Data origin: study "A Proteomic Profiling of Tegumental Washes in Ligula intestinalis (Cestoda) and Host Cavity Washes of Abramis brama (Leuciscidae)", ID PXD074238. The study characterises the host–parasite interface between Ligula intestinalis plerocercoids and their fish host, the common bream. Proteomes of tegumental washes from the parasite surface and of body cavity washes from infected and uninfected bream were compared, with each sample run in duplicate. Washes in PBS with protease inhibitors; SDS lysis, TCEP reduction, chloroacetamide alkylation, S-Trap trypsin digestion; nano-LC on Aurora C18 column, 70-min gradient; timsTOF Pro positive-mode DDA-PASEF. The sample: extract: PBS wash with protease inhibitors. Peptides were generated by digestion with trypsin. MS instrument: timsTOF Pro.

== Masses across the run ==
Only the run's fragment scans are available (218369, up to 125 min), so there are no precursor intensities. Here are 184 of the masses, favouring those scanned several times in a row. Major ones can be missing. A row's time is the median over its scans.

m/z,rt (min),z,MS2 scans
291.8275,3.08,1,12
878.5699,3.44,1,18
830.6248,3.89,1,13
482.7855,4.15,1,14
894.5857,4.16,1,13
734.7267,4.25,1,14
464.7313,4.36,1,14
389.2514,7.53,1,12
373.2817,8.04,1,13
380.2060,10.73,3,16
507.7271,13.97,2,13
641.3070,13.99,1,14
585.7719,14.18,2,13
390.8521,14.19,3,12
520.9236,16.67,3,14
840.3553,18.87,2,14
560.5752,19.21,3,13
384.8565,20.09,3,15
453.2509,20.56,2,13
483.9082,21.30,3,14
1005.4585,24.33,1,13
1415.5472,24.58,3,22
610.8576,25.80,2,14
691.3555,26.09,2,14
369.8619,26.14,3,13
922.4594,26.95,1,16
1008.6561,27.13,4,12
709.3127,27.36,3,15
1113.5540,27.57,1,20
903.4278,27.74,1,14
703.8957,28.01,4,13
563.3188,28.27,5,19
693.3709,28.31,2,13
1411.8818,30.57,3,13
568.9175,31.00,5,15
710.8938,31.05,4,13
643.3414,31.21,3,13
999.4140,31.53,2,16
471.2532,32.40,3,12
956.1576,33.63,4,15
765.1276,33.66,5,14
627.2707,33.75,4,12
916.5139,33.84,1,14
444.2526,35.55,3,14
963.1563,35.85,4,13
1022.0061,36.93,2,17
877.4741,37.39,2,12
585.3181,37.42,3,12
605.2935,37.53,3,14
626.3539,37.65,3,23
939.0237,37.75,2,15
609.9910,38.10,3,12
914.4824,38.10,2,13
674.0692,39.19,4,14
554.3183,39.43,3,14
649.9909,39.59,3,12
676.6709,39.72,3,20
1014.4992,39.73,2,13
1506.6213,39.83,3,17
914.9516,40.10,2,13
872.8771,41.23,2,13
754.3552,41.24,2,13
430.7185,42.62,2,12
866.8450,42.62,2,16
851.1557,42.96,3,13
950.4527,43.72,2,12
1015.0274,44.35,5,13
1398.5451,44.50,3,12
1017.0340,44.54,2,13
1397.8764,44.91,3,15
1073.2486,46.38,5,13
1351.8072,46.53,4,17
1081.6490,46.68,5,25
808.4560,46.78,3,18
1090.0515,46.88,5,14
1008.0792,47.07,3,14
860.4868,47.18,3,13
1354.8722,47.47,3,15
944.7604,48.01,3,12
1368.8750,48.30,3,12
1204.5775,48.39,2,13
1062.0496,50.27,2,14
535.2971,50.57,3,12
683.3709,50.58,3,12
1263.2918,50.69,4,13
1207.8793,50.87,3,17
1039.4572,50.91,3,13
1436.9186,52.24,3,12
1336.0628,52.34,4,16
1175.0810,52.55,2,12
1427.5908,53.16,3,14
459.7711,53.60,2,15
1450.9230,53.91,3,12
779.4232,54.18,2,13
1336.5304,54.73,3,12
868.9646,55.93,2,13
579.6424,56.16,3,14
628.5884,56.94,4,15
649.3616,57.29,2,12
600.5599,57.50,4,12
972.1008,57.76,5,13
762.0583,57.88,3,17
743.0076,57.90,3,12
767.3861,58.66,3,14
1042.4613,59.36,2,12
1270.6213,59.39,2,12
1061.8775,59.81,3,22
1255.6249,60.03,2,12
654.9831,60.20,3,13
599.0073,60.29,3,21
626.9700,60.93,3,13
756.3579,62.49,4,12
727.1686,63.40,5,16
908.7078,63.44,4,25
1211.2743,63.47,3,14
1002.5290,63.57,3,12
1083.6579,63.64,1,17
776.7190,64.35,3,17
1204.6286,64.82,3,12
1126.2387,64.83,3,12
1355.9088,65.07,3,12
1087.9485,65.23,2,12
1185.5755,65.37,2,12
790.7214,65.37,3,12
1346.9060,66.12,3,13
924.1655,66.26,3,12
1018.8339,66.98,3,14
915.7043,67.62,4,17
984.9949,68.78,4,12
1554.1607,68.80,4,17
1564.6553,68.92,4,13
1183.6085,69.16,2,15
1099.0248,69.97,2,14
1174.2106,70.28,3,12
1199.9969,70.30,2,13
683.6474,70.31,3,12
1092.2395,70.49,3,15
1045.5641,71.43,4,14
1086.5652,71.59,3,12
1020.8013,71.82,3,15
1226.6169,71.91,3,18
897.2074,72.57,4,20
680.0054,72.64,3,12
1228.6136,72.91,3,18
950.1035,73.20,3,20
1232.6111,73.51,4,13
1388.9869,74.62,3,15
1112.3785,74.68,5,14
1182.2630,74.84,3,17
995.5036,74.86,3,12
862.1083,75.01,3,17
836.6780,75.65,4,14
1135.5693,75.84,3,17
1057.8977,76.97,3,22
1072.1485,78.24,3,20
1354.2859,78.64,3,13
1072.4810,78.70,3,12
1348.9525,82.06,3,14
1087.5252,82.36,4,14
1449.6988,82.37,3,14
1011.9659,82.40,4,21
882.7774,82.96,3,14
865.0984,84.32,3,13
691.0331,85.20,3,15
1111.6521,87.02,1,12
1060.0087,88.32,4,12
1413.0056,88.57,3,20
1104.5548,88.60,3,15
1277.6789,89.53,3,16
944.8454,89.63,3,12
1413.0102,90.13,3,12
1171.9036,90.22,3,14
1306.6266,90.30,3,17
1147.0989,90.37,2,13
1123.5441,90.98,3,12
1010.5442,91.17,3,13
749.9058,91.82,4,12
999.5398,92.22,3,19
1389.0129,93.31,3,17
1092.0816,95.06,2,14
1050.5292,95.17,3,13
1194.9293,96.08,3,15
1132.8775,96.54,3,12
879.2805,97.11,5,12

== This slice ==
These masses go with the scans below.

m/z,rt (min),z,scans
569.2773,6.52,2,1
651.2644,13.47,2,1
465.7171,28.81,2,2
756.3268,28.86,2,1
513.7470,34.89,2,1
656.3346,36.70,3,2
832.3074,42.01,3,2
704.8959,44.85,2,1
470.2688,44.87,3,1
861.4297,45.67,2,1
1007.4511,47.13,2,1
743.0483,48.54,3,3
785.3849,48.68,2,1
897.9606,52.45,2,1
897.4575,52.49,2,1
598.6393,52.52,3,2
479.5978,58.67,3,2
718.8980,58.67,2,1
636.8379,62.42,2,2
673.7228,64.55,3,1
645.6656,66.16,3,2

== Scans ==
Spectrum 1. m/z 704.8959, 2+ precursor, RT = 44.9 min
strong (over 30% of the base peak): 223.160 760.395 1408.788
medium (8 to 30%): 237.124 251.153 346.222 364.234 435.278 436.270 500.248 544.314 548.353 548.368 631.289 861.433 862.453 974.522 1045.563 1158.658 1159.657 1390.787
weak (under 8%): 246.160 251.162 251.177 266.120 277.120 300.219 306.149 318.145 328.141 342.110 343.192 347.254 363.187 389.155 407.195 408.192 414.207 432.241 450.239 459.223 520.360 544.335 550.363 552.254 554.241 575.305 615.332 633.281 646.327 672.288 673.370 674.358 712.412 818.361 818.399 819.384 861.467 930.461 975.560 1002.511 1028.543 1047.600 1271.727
Candidate peptides:
1) HLLALTSELANAR, firm, 99%
Peak assignments:
1408.788: precursor
760.395: y7
251.153: b2
861.433: y8
1045.563: y10
435.278: b4
346.222: b3-H2O
974.522: y9
544.314: y5
548.353: b5
364.234: b3
1159.657: y11 isotope
1158.658: y11
673.370: y6
520.360: a5
1271.727: y12
414.207: y4-NH3
246.160: y2
1028.543: y10-NH3

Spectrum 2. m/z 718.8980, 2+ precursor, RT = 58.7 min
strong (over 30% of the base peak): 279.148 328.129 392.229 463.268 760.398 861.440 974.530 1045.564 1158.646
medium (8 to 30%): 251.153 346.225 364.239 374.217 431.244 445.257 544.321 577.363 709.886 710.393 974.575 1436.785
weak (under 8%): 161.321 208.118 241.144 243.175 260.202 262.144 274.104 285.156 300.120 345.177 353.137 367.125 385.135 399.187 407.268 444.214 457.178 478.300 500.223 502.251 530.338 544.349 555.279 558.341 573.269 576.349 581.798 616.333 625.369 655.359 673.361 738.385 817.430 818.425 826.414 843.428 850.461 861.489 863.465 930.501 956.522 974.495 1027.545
Relative to scan 1, this peptide measures about 28.00 Da heavier. Recurring here: scan 1's y5, y6, y7, y8, y9, y10 and y11. Shifted by that mass: that scan's b3 to 392.229, b5 to 576.349.
Candidate peptides:
1) [Formyl]-HLLALTSELANAR, good, 85%
Peak assignments:
279.148: b2
463.268: b4
861.440: y8
1045.564: y10
392.229: b3
974.530: y9
1158.646: y11
760.398: y7
251.153: a2
374.217: b3-H2O
544.321: y5
710.393: precursor-NH3++
364.239: a3
431.244: y4
709.886: precursor-H2O++
1436.785: precursor
445.257: b4-H2O
956.522: y9-H2O
655.359: y6-H2O
576.349: b5
673.361: y6
843.428: y8-H2O
558.341: b5-H2O
1027.545: y10-H2O

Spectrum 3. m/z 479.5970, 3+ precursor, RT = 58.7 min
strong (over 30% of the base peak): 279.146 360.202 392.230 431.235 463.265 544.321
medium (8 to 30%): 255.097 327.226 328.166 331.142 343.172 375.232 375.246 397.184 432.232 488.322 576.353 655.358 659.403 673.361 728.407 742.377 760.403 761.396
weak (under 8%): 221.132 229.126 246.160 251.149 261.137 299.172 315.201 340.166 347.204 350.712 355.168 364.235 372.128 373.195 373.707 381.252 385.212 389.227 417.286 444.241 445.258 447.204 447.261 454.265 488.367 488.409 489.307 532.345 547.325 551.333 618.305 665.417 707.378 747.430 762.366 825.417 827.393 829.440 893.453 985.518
Same neutral mass as scan 2, in a different charge state and at about the same time. Shared peaks include scan 2's b2, b3, b4, b5, y4, y5, y6 and y7.
Candidate peptides:
1) [Formyl]-HLLALTSELANAR, good, 85%
Peak assignments:
463.265: b4
279.146: b2
431.235: y4
360.202: y3
392.230: b3
544.321: y5
673.361: y6
576.353: b5
742.377: y7-H2O
760.403: y7
655.358: y6-H2O
343.172: y3-NH3
229.126: y2-NH3
373.707: b7-H2O++
261.137: b2-H2O
364.235: a3
299.172: int. LAN
246.160: y2
251.149: a2
445.258: b4-H2O

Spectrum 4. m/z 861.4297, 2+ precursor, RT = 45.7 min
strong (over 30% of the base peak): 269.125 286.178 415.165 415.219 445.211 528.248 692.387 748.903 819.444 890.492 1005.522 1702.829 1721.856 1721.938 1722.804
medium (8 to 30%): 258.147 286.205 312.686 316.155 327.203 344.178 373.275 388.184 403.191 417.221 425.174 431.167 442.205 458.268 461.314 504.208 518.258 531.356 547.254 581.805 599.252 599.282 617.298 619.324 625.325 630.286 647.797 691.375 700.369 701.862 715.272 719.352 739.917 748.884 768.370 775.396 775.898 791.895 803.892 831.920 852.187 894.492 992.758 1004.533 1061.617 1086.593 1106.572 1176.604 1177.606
Candidate peptides: unidentified

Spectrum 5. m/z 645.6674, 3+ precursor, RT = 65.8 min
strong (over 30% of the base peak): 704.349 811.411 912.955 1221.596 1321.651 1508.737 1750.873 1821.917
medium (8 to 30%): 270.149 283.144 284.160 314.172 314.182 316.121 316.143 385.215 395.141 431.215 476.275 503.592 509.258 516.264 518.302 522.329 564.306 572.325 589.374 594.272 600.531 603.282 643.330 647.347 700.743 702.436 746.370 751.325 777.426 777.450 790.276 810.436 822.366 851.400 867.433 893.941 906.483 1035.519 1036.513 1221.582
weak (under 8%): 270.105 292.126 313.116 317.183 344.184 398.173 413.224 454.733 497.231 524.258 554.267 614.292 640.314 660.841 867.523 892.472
Candidate peptides: no peptide assigned

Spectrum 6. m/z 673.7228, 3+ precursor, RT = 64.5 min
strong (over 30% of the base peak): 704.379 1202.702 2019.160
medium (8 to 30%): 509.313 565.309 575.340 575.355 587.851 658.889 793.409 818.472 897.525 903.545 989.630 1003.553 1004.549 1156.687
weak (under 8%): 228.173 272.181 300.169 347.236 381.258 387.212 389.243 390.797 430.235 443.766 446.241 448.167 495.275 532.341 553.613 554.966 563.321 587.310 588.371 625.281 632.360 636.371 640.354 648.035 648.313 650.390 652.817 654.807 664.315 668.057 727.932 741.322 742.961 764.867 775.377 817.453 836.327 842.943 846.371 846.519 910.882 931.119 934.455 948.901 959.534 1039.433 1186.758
Candidate peptides:
1) LNTHVKPLIWIESVIEK, good, 85%
Peak assignments:
2019.160: precursor
1202.702: b10
704.379: y6
1004.549: y8 isotope
565.309: b5
903.545: b8
1003.553: y8
575.340: y5
727.932: y12++
389.243: y3
817.453: y7
443.766: b8-NH3++
387.212: b7-NH3++
668.057: precursor-NH3+++

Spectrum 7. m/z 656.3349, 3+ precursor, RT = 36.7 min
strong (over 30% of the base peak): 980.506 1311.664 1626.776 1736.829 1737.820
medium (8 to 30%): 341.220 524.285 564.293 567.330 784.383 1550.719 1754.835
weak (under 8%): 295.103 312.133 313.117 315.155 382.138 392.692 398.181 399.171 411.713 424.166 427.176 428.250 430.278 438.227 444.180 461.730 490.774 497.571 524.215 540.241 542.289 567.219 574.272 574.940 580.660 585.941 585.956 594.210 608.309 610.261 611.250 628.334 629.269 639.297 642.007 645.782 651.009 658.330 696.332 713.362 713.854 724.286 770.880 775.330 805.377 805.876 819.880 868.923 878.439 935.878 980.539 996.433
Candidate peptides:
1) VIKSNNPSFPVGC[Carbamidomethyl]HVVGR, good, 90%
Peak assignments:
980.506: y9
1311.664: y12
1737.820: y16-NH3
1626.776: y15
564.293: y10++
784.383: y7
567.330: y5
713.362: y13++
805.876: y15-NH3++ isotope
430.278: y4
805.377: y15-NH3++
868.923: y16-H2O++
392.692: y7++

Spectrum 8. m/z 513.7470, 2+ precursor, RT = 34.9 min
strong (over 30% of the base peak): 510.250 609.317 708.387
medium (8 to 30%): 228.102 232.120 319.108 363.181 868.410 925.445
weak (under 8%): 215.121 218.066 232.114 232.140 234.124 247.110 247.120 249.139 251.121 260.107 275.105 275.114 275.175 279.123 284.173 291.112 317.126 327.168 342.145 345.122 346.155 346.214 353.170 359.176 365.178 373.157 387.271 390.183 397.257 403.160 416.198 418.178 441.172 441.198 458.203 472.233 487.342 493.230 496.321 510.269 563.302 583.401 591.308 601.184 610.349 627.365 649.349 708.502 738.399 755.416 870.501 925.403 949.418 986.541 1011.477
Candidate peptides:
1) TGC[Carbamidomethyl]VVFMGR, firm, 99%
Peak assignments:
609.317: y5
510.250: y4
708.387: y6
868.410: y7
319.108: b3
363.181: y3
925.445: y8
418.178: b4
232.114: int. C[Carbamidomethyl]V-CO
390.183: a4
346.214: int. VVF
291.112: a3
359.176: int. C[Carbamidomethyl]VV
346.155: y3-NH3
232.140: y2
416.198: int. GC[Carbamidomethyl]VV
260.107: int. C[Carbamidomethyl]V
317.126: int. GC[Carbamidomethyl]V

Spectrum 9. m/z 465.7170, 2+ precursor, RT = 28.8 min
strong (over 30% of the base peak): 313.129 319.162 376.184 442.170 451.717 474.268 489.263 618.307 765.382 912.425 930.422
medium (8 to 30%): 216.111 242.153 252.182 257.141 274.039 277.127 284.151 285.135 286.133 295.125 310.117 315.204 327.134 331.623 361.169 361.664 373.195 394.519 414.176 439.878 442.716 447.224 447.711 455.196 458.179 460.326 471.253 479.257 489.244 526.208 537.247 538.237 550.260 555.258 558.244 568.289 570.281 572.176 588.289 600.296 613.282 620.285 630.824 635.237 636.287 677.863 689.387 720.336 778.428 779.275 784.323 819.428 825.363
Candidate peptides:
1) [Formyl]-HFELGGDK, good, 85%
Peak assignments:
765.382: y7
313.129: b2
442.170: b3
489.263: y5
618.307: y6
376.184: y4
319.162: y3
471.253: y5-H2O
600.296: y6-H2O
784.323: b7
285.135: a2
414.176: a3
537.247: b4-H2O
555.258: b4
447.224: int. FELG

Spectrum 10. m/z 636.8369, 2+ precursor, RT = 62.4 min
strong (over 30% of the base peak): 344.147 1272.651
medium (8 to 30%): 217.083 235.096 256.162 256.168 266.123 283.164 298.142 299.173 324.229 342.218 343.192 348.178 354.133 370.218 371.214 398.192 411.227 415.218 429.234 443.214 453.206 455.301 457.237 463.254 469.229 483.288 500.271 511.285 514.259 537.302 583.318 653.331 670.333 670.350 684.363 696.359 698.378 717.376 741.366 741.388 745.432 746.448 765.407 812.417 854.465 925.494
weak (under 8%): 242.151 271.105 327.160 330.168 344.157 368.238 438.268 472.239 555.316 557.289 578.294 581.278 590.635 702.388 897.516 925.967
Candidate peptides:
1) IDDLVGGLAALSE, firm, 99%
Peak assignments:
344.147: b3
854.465: b9
443.214: int. DDLV
429.234: a4
717.376: y8
235.096: y2
299.173: int. GGLA
765.407: b8-H2O
925.494: b10
256.168: int. LAA
670.333: b7
348.178: y3
217.083: y2-H2O
457.237: b4
472.239: y5-H2O
242.151: int. GLA
330.168: y3-H2O

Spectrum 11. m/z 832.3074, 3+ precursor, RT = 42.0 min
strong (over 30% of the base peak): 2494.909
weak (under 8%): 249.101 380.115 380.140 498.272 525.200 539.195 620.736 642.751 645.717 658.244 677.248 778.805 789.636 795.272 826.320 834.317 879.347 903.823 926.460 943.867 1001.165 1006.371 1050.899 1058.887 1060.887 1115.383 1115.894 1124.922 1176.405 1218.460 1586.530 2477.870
Candidate peptides:
1) [Gln->pyro-Glu]-QHMDNEMAHYAC[Carbamidomethyl]DC[Carbamidomethyl]WDAETK, good, 90%
Peak assignments:
539.195: b9++
249.101: b2
380.140: b3
1586.530: b13
943.867: y15++
1115.894: b18-NH3++
879.347: y14++
826.320: precursor-H2O+++
620.736: b10++
1115.383: b18-H2O++

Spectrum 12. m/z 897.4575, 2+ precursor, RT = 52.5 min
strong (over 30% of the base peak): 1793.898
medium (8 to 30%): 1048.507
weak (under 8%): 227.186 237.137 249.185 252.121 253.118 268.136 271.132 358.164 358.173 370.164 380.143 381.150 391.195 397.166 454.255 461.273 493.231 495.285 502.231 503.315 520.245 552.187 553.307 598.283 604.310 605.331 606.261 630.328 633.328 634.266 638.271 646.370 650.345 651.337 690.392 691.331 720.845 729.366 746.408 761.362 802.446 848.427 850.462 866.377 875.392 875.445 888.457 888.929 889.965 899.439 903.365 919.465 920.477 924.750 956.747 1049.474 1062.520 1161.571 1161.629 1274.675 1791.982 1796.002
Candidate peptides:
1) KFDEILEASDGIMVAR, good, 90%
Peak assignments:
1793.898: precursor
1048.507: y10
848.427: y8
646.370: y6
605.331: a5
746.408: b6
633.328: b5
875.445: b7
888.457: precursor-H2O++
520.245: b4
502.231: b4-H2O
919.465: y9
1274.675: y12
391.195: b3

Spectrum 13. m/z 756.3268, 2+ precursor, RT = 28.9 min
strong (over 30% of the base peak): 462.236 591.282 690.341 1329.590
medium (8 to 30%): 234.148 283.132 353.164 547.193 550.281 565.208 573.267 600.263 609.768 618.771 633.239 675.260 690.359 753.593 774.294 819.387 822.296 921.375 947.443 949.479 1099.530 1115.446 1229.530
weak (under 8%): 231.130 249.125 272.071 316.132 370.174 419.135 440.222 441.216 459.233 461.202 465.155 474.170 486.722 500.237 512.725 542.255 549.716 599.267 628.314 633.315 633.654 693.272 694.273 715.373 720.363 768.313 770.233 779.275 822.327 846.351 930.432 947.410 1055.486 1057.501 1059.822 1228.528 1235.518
Candidate peptides:
1) EFC[Carbamidomethyl]QQEVEPMSK, firm, 99%
Peak assignments:
462.236: y4
591.282: y5
690.341: y6
819.387: y7
947.443: y8
573.267: y5-H2O
609.768: y10-NH3++
675.260: b5-H2O
234.148: y2
565.208: b4
921.375: b7
822.296: b6
547.193: b4-H2O
930.432: y8-NH3
419.135: b3-H2O
1235.518: y10
1057.501: y9-H2O
249.125: a2
693.272: b5
316.132: int. PMS

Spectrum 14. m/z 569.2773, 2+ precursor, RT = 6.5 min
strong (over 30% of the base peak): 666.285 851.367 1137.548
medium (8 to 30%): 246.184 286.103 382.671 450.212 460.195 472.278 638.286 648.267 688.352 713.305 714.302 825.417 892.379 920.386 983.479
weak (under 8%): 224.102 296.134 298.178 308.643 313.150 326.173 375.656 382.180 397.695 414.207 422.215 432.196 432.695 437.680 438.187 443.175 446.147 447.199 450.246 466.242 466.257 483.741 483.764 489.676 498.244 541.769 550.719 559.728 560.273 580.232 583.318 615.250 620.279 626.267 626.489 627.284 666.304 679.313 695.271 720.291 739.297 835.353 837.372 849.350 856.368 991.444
Candidate peptides:
1) GPSAHSEPEVK, firm, 99%
Peak assignments:
1137.548: precursor
666.285: b7
892.379: b9
472.278: y4
688.352: y6
825.417: y7
246.184: y2
450.212: b5
983.479: y9
638.286: a7
648.267: b7-H2O
443.175: int. SEPE
991.444: b10
560.273: precursor-H2O++
296.134: int. SAH
224.102: b3-H2O
382.180: b8++
583.318: y5-H2O
437.680: b9-H2O++
326.173: int. PEV
432.196: b5-H2O
313.150: b4
422.215: a5

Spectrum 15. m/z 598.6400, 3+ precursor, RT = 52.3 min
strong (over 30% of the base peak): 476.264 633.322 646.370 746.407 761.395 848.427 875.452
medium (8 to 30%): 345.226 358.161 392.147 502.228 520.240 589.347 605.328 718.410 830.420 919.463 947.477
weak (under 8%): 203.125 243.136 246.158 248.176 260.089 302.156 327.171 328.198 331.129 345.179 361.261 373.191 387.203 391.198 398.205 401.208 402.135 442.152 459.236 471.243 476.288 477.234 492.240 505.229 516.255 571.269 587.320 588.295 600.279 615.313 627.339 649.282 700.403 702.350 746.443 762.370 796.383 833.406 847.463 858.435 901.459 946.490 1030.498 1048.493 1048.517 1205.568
The same neutral mass as scan 12, at another charge and at about the same time. The peaks in common include that scan's b4, b5, b6, b7, y6, y8, y9 and y10.
Candidate peptides:
1) KFDEILEASDGIMVAR, firm, 99%
Peak assignments:
476.264: y4
646.370: y6
633.322: b5
761.395: y7
746.407: b6
848.427: y8
875.452: b7
605.328: a5
520.240: b4
345.226: y3
919.463: y9
589.347: y5
718.410: a6
830.420: y8-H2O
502.228: b4-H2O
392.147: int. FDE
358.161: int. DEI
946.490: b8
615.313: b5-H2O
391.198: b3
459.236: y4-NH3
901.459: y9-H2O
246.158: y2
1048.517: y10
1030.498: y10-H2O
505.229: int. FDEI
833.406: y15++
1205.568: b11
328.198: y3-NH3
260.089: int. SDG
373.191: b3-H2O
858.435: b7-NH3
471.243: int. DEIL
248.176: a2

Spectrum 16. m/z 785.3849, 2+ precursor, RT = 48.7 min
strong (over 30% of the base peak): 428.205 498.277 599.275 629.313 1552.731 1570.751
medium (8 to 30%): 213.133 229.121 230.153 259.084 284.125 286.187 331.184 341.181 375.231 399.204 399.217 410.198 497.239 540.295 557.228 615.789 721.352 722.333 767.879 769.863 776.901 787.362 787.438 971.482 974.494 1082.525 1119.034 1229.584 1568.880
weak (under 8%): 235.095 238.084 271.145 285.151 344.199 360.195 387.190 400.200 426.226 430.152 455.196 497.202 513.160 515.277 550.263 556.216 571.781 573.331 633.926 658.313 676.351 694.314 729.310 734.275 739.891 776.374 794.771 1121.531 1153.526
Candidate peptides:
1) [Formyl]-LAQSNGWGVMVSHR, tentative, 40%
Peak assignments:
629.313: y5
498.277: y4
599.275: b6
341.181: b3
971.482: y8
410.198: b4-H2O
1229.584: y11
399.204: y3
776.374: precursor-H2O++
571.781: y10++
1153.526: b11-H2O

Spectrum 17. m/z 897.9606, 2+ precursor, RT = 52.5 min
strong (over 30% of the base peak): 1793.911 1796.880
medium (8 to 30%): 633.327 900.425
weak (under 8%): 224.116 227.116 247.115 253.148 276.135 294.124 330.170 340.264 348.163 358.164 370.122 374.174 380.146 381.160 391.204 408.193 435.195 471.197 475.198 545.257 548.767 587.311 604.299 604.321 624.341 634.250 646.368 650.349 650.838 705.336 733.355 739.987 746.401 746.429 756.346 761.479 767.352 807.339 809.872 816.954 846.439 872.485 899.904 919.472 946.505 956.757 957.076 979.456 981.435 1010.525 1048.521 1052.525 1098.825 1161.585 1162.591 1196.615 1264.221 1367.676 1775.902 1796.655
Candidate peptides:
1) KFDEILEASDGIMVAR via the M+1 peak, fair, 70%
Peak assignments:
1793.911: precursor
633.327: b5
1162.591: y11 isotope
919.472: y9
646.368: y6
650.838: b12-H2O++
391.204: b3
946.505: b8
374.174: b3-NH3
1048.521: y10
1161.585: y11
746.401: b6

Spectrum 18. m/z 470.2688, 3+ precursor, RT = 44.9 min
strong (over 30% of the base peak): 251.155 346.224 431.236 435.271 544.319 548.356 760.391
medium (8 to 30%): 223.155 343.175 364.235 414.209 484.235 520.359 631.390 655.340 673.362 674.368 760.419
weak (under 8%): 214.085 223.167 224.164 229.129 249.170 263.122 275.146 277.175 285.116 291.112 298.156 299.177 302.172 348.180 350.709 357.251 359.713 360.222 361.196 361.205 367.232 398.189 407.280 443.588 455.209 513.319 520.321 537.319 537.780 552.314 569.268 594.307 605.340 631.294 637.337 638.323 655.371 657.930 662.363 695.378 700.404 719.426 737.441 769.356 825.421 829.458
The same neutral mass as scan 1, at another charge and at about the same time. The peaks in common include scan 1's b3, b4, b5, y5, y6 and y7.
Candidate peptides:
1) HLLALTSELANAR, firm, 99%
Peak assignments:
431.236: y4
544.319: y5
435.271: b4
548.356: b5
346.224: b3-H2O
760.391: y7
631.390: b6-H2O
520.359: a5
364.235: b3
414.209: y4-NH3
343.175: y3-NH3
673.362: y6
223.155: a2
302.172: int. LTS
229.129: y2-NH3
359.713: b7-H2O++

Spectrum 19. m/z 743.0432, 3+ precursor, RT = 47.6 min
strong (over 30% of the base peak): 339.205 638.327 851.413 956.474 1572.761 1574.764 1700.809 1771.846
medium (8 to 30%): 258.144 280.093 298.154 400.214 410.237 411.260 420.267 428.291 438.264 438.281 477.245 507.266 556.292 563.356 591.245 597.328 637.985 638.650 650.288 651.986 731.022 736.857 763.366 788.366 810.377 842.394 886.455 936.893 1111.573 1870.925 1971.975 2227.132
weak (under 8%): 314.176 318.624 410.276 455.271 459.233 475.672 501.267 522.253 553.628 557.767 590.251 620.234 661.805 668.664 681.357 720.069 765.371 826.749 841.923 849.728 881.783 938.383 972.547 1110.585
Candidate peptides: not identified

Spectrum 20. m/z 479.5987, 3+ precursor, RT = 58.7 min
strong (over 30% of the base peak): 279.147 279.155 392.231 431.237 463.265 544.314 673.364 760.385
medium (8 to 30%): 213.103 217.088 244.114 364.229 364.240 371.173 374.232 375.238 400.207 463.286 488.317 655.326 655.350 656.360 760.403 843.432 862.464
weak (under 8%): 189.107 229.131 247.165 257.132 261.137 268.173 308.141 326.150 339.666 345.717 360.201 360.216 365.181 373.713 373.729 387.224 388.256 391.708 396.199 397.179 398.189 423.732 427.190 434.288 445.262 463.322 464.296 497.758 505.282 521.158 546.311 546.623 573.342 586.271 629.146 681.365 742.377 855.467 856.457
The same precursor as scan 3 and at about the same time. The peaks in common include that scan's b2, b3, b4, y3, y4, y5, y6 and y7.
Candidate peptides:
1) [Formyl]-HLLALTSELANAR, good, 90%
Peak assignments:
463.265: b4
544.314: y5
392.231: b3
279.147: b2
431.237: y4
673.364: y6
760.403: y7
364.229: a3
843.432: y8-H2O
655.350: y6-H2O
360.201: y3
261.137: b2-H2O
445.262: b4-H2O
742.377: y7-H2O
229.131: y2-NH3
373.713: b7-H2O++

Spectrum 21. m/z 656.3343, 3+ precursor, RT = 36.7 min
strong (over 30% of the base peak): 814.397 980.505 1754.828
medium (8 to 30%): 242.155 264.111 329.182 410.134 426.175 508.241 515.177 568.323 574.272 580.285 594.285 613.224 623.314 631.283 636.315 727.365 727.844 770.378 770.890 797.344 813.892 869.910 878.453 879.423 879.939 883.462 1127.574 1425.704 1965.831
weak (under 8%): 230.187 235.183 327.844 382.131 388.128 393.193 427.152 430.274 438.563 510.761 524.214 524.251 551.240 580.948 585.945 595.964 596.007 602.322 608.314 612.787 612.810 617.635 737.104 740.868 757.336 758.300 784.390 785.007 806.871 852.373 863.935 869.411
Same precursor as scan 7 and at about the same time. The peaks in common include scan 7's y4, y7 and y9.
Candidate peptides:
1) VIKSNNPSFPVGC[Carbamidomethyl]HVVGR, good, 90%
Peak assignments:
980.505: y9
814.397: y15++ isotope
813.892: y15++
1425.704: y13
883.462: y8
770.378: y14++
1127.574: y10
727.365: y6
784.390: y7
551.240: int. PVGC[Carbamidomethyl]H
430.274: y4

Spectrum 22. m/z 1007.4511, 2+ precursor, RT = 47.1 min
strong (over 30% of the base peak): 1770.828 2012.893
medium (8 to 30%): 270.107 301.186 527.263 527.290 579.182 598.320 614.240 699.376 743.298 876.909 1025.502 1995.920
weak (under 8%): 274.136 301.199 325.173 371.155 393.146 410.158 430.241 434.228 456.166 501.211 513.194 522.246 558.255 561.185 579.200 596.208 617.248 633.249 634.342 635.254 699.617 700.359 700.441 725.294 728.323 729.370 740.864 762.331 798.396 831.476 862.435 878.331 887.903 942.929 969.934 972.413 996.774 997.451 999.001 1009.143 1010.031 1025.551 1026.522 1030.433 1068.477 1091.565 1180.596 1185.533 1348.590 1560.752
Candidate peptides:
1) ENPDGTFDIYYTAPEPGK, firm, 99%
Peak assignments:
1770.828: y16
598.320: y6
527.290: y5
301.186: y3
614.240: b6
699.376: y7
743.298: b7-H2O
1025.502: y9
876.909: y16-H2O++
270.107: int. PDG
513.194: b5
862.435: y8
972.413: b9-NH3
371.155: int. PDGT
456.166: b4
942.929: y17++
633.249: int. PDGTFD

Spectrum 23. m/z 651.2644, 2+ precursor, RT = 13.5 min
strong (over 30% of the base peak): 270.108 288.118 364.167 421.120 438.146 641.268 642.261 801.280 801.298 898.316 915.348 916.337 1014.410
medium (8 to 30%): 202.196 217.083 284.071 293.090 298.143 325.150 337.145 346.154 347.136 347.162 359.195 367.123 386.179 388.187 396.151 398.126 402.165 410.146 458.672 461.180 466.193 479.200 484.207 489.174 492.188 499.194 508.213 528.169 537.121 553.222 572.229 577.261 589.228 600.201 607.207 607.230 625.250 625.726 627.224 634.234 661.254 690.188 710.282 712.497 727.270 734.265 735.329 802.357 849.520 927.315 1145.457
Candidate peptides:
1) ASEVNC[Carbamidomethyl]YNC[Carbamidomethyl]GK, firm, 99%
Peak assignments:
642.261: precursor-H2O++
915.348: y7
641.268: y5
801.298: y6
270.108: b3-H2O
364.167: y3
1014.410: y8
288.118: b3
898.316: y7-NH3
661.254: b6
572.229: y9++
484.207: b5-NH3
461.180: y4-NH3
217.083: int. SE
607.230: y10-NH3++
499.194: y8-NH3++
346.154: y3-H2O
347.136: y3-NH3

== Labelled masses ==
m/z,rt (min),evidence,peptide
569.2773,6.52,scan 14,GPSAHSEPEVK
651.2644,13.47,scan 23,ASEVNC[Carbamidomethyl]YNC[Carbamidomethyl]GK
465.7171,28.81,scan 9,[Formyl]-HFELGGDK
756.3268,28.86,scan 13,EFC[Carbamidomethyl]QQEVEPMSK
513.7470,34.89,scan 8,TGC[Carbamidomethyl]VVFMGR
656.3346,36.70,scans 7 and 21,VIKSNNPSFPVGC[Carbamidomethyl]HVVGR
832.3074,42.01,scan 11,[Gln->pyro-Glu]-QHMDNEMAHYAC[Carbamidomethyl]DC[Carbamidomethyl]WDAETK
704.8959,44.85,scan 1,HLLALTSELANAR
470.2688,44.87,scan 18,HLLALTSELANAR
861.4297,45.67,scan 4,unknown
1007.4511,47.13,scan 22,ENPDGTFDIYYTAPEPGK
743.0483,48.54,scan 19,unknown
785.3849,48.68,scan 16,[Formyl]-LAQSNGWGVMVSHR (only a guess)
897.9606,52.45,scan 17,KFDEILEASDGIMVAR via the M+1 peak (uncertain)
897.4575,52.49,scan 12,KFDEILEASDGIMVAR
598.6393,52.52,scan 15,KFDEILEASDGIMVAR
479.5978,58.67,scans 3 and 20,[Formyl]-HLLALTSELANAR
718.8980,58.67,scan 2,[Formyl]-HLLALTSELANAR
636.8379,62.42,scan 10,IDDLVGGLAALSE
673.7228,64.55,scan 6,LNTHVKPLIWIESVIEK
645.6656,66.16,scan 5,unknown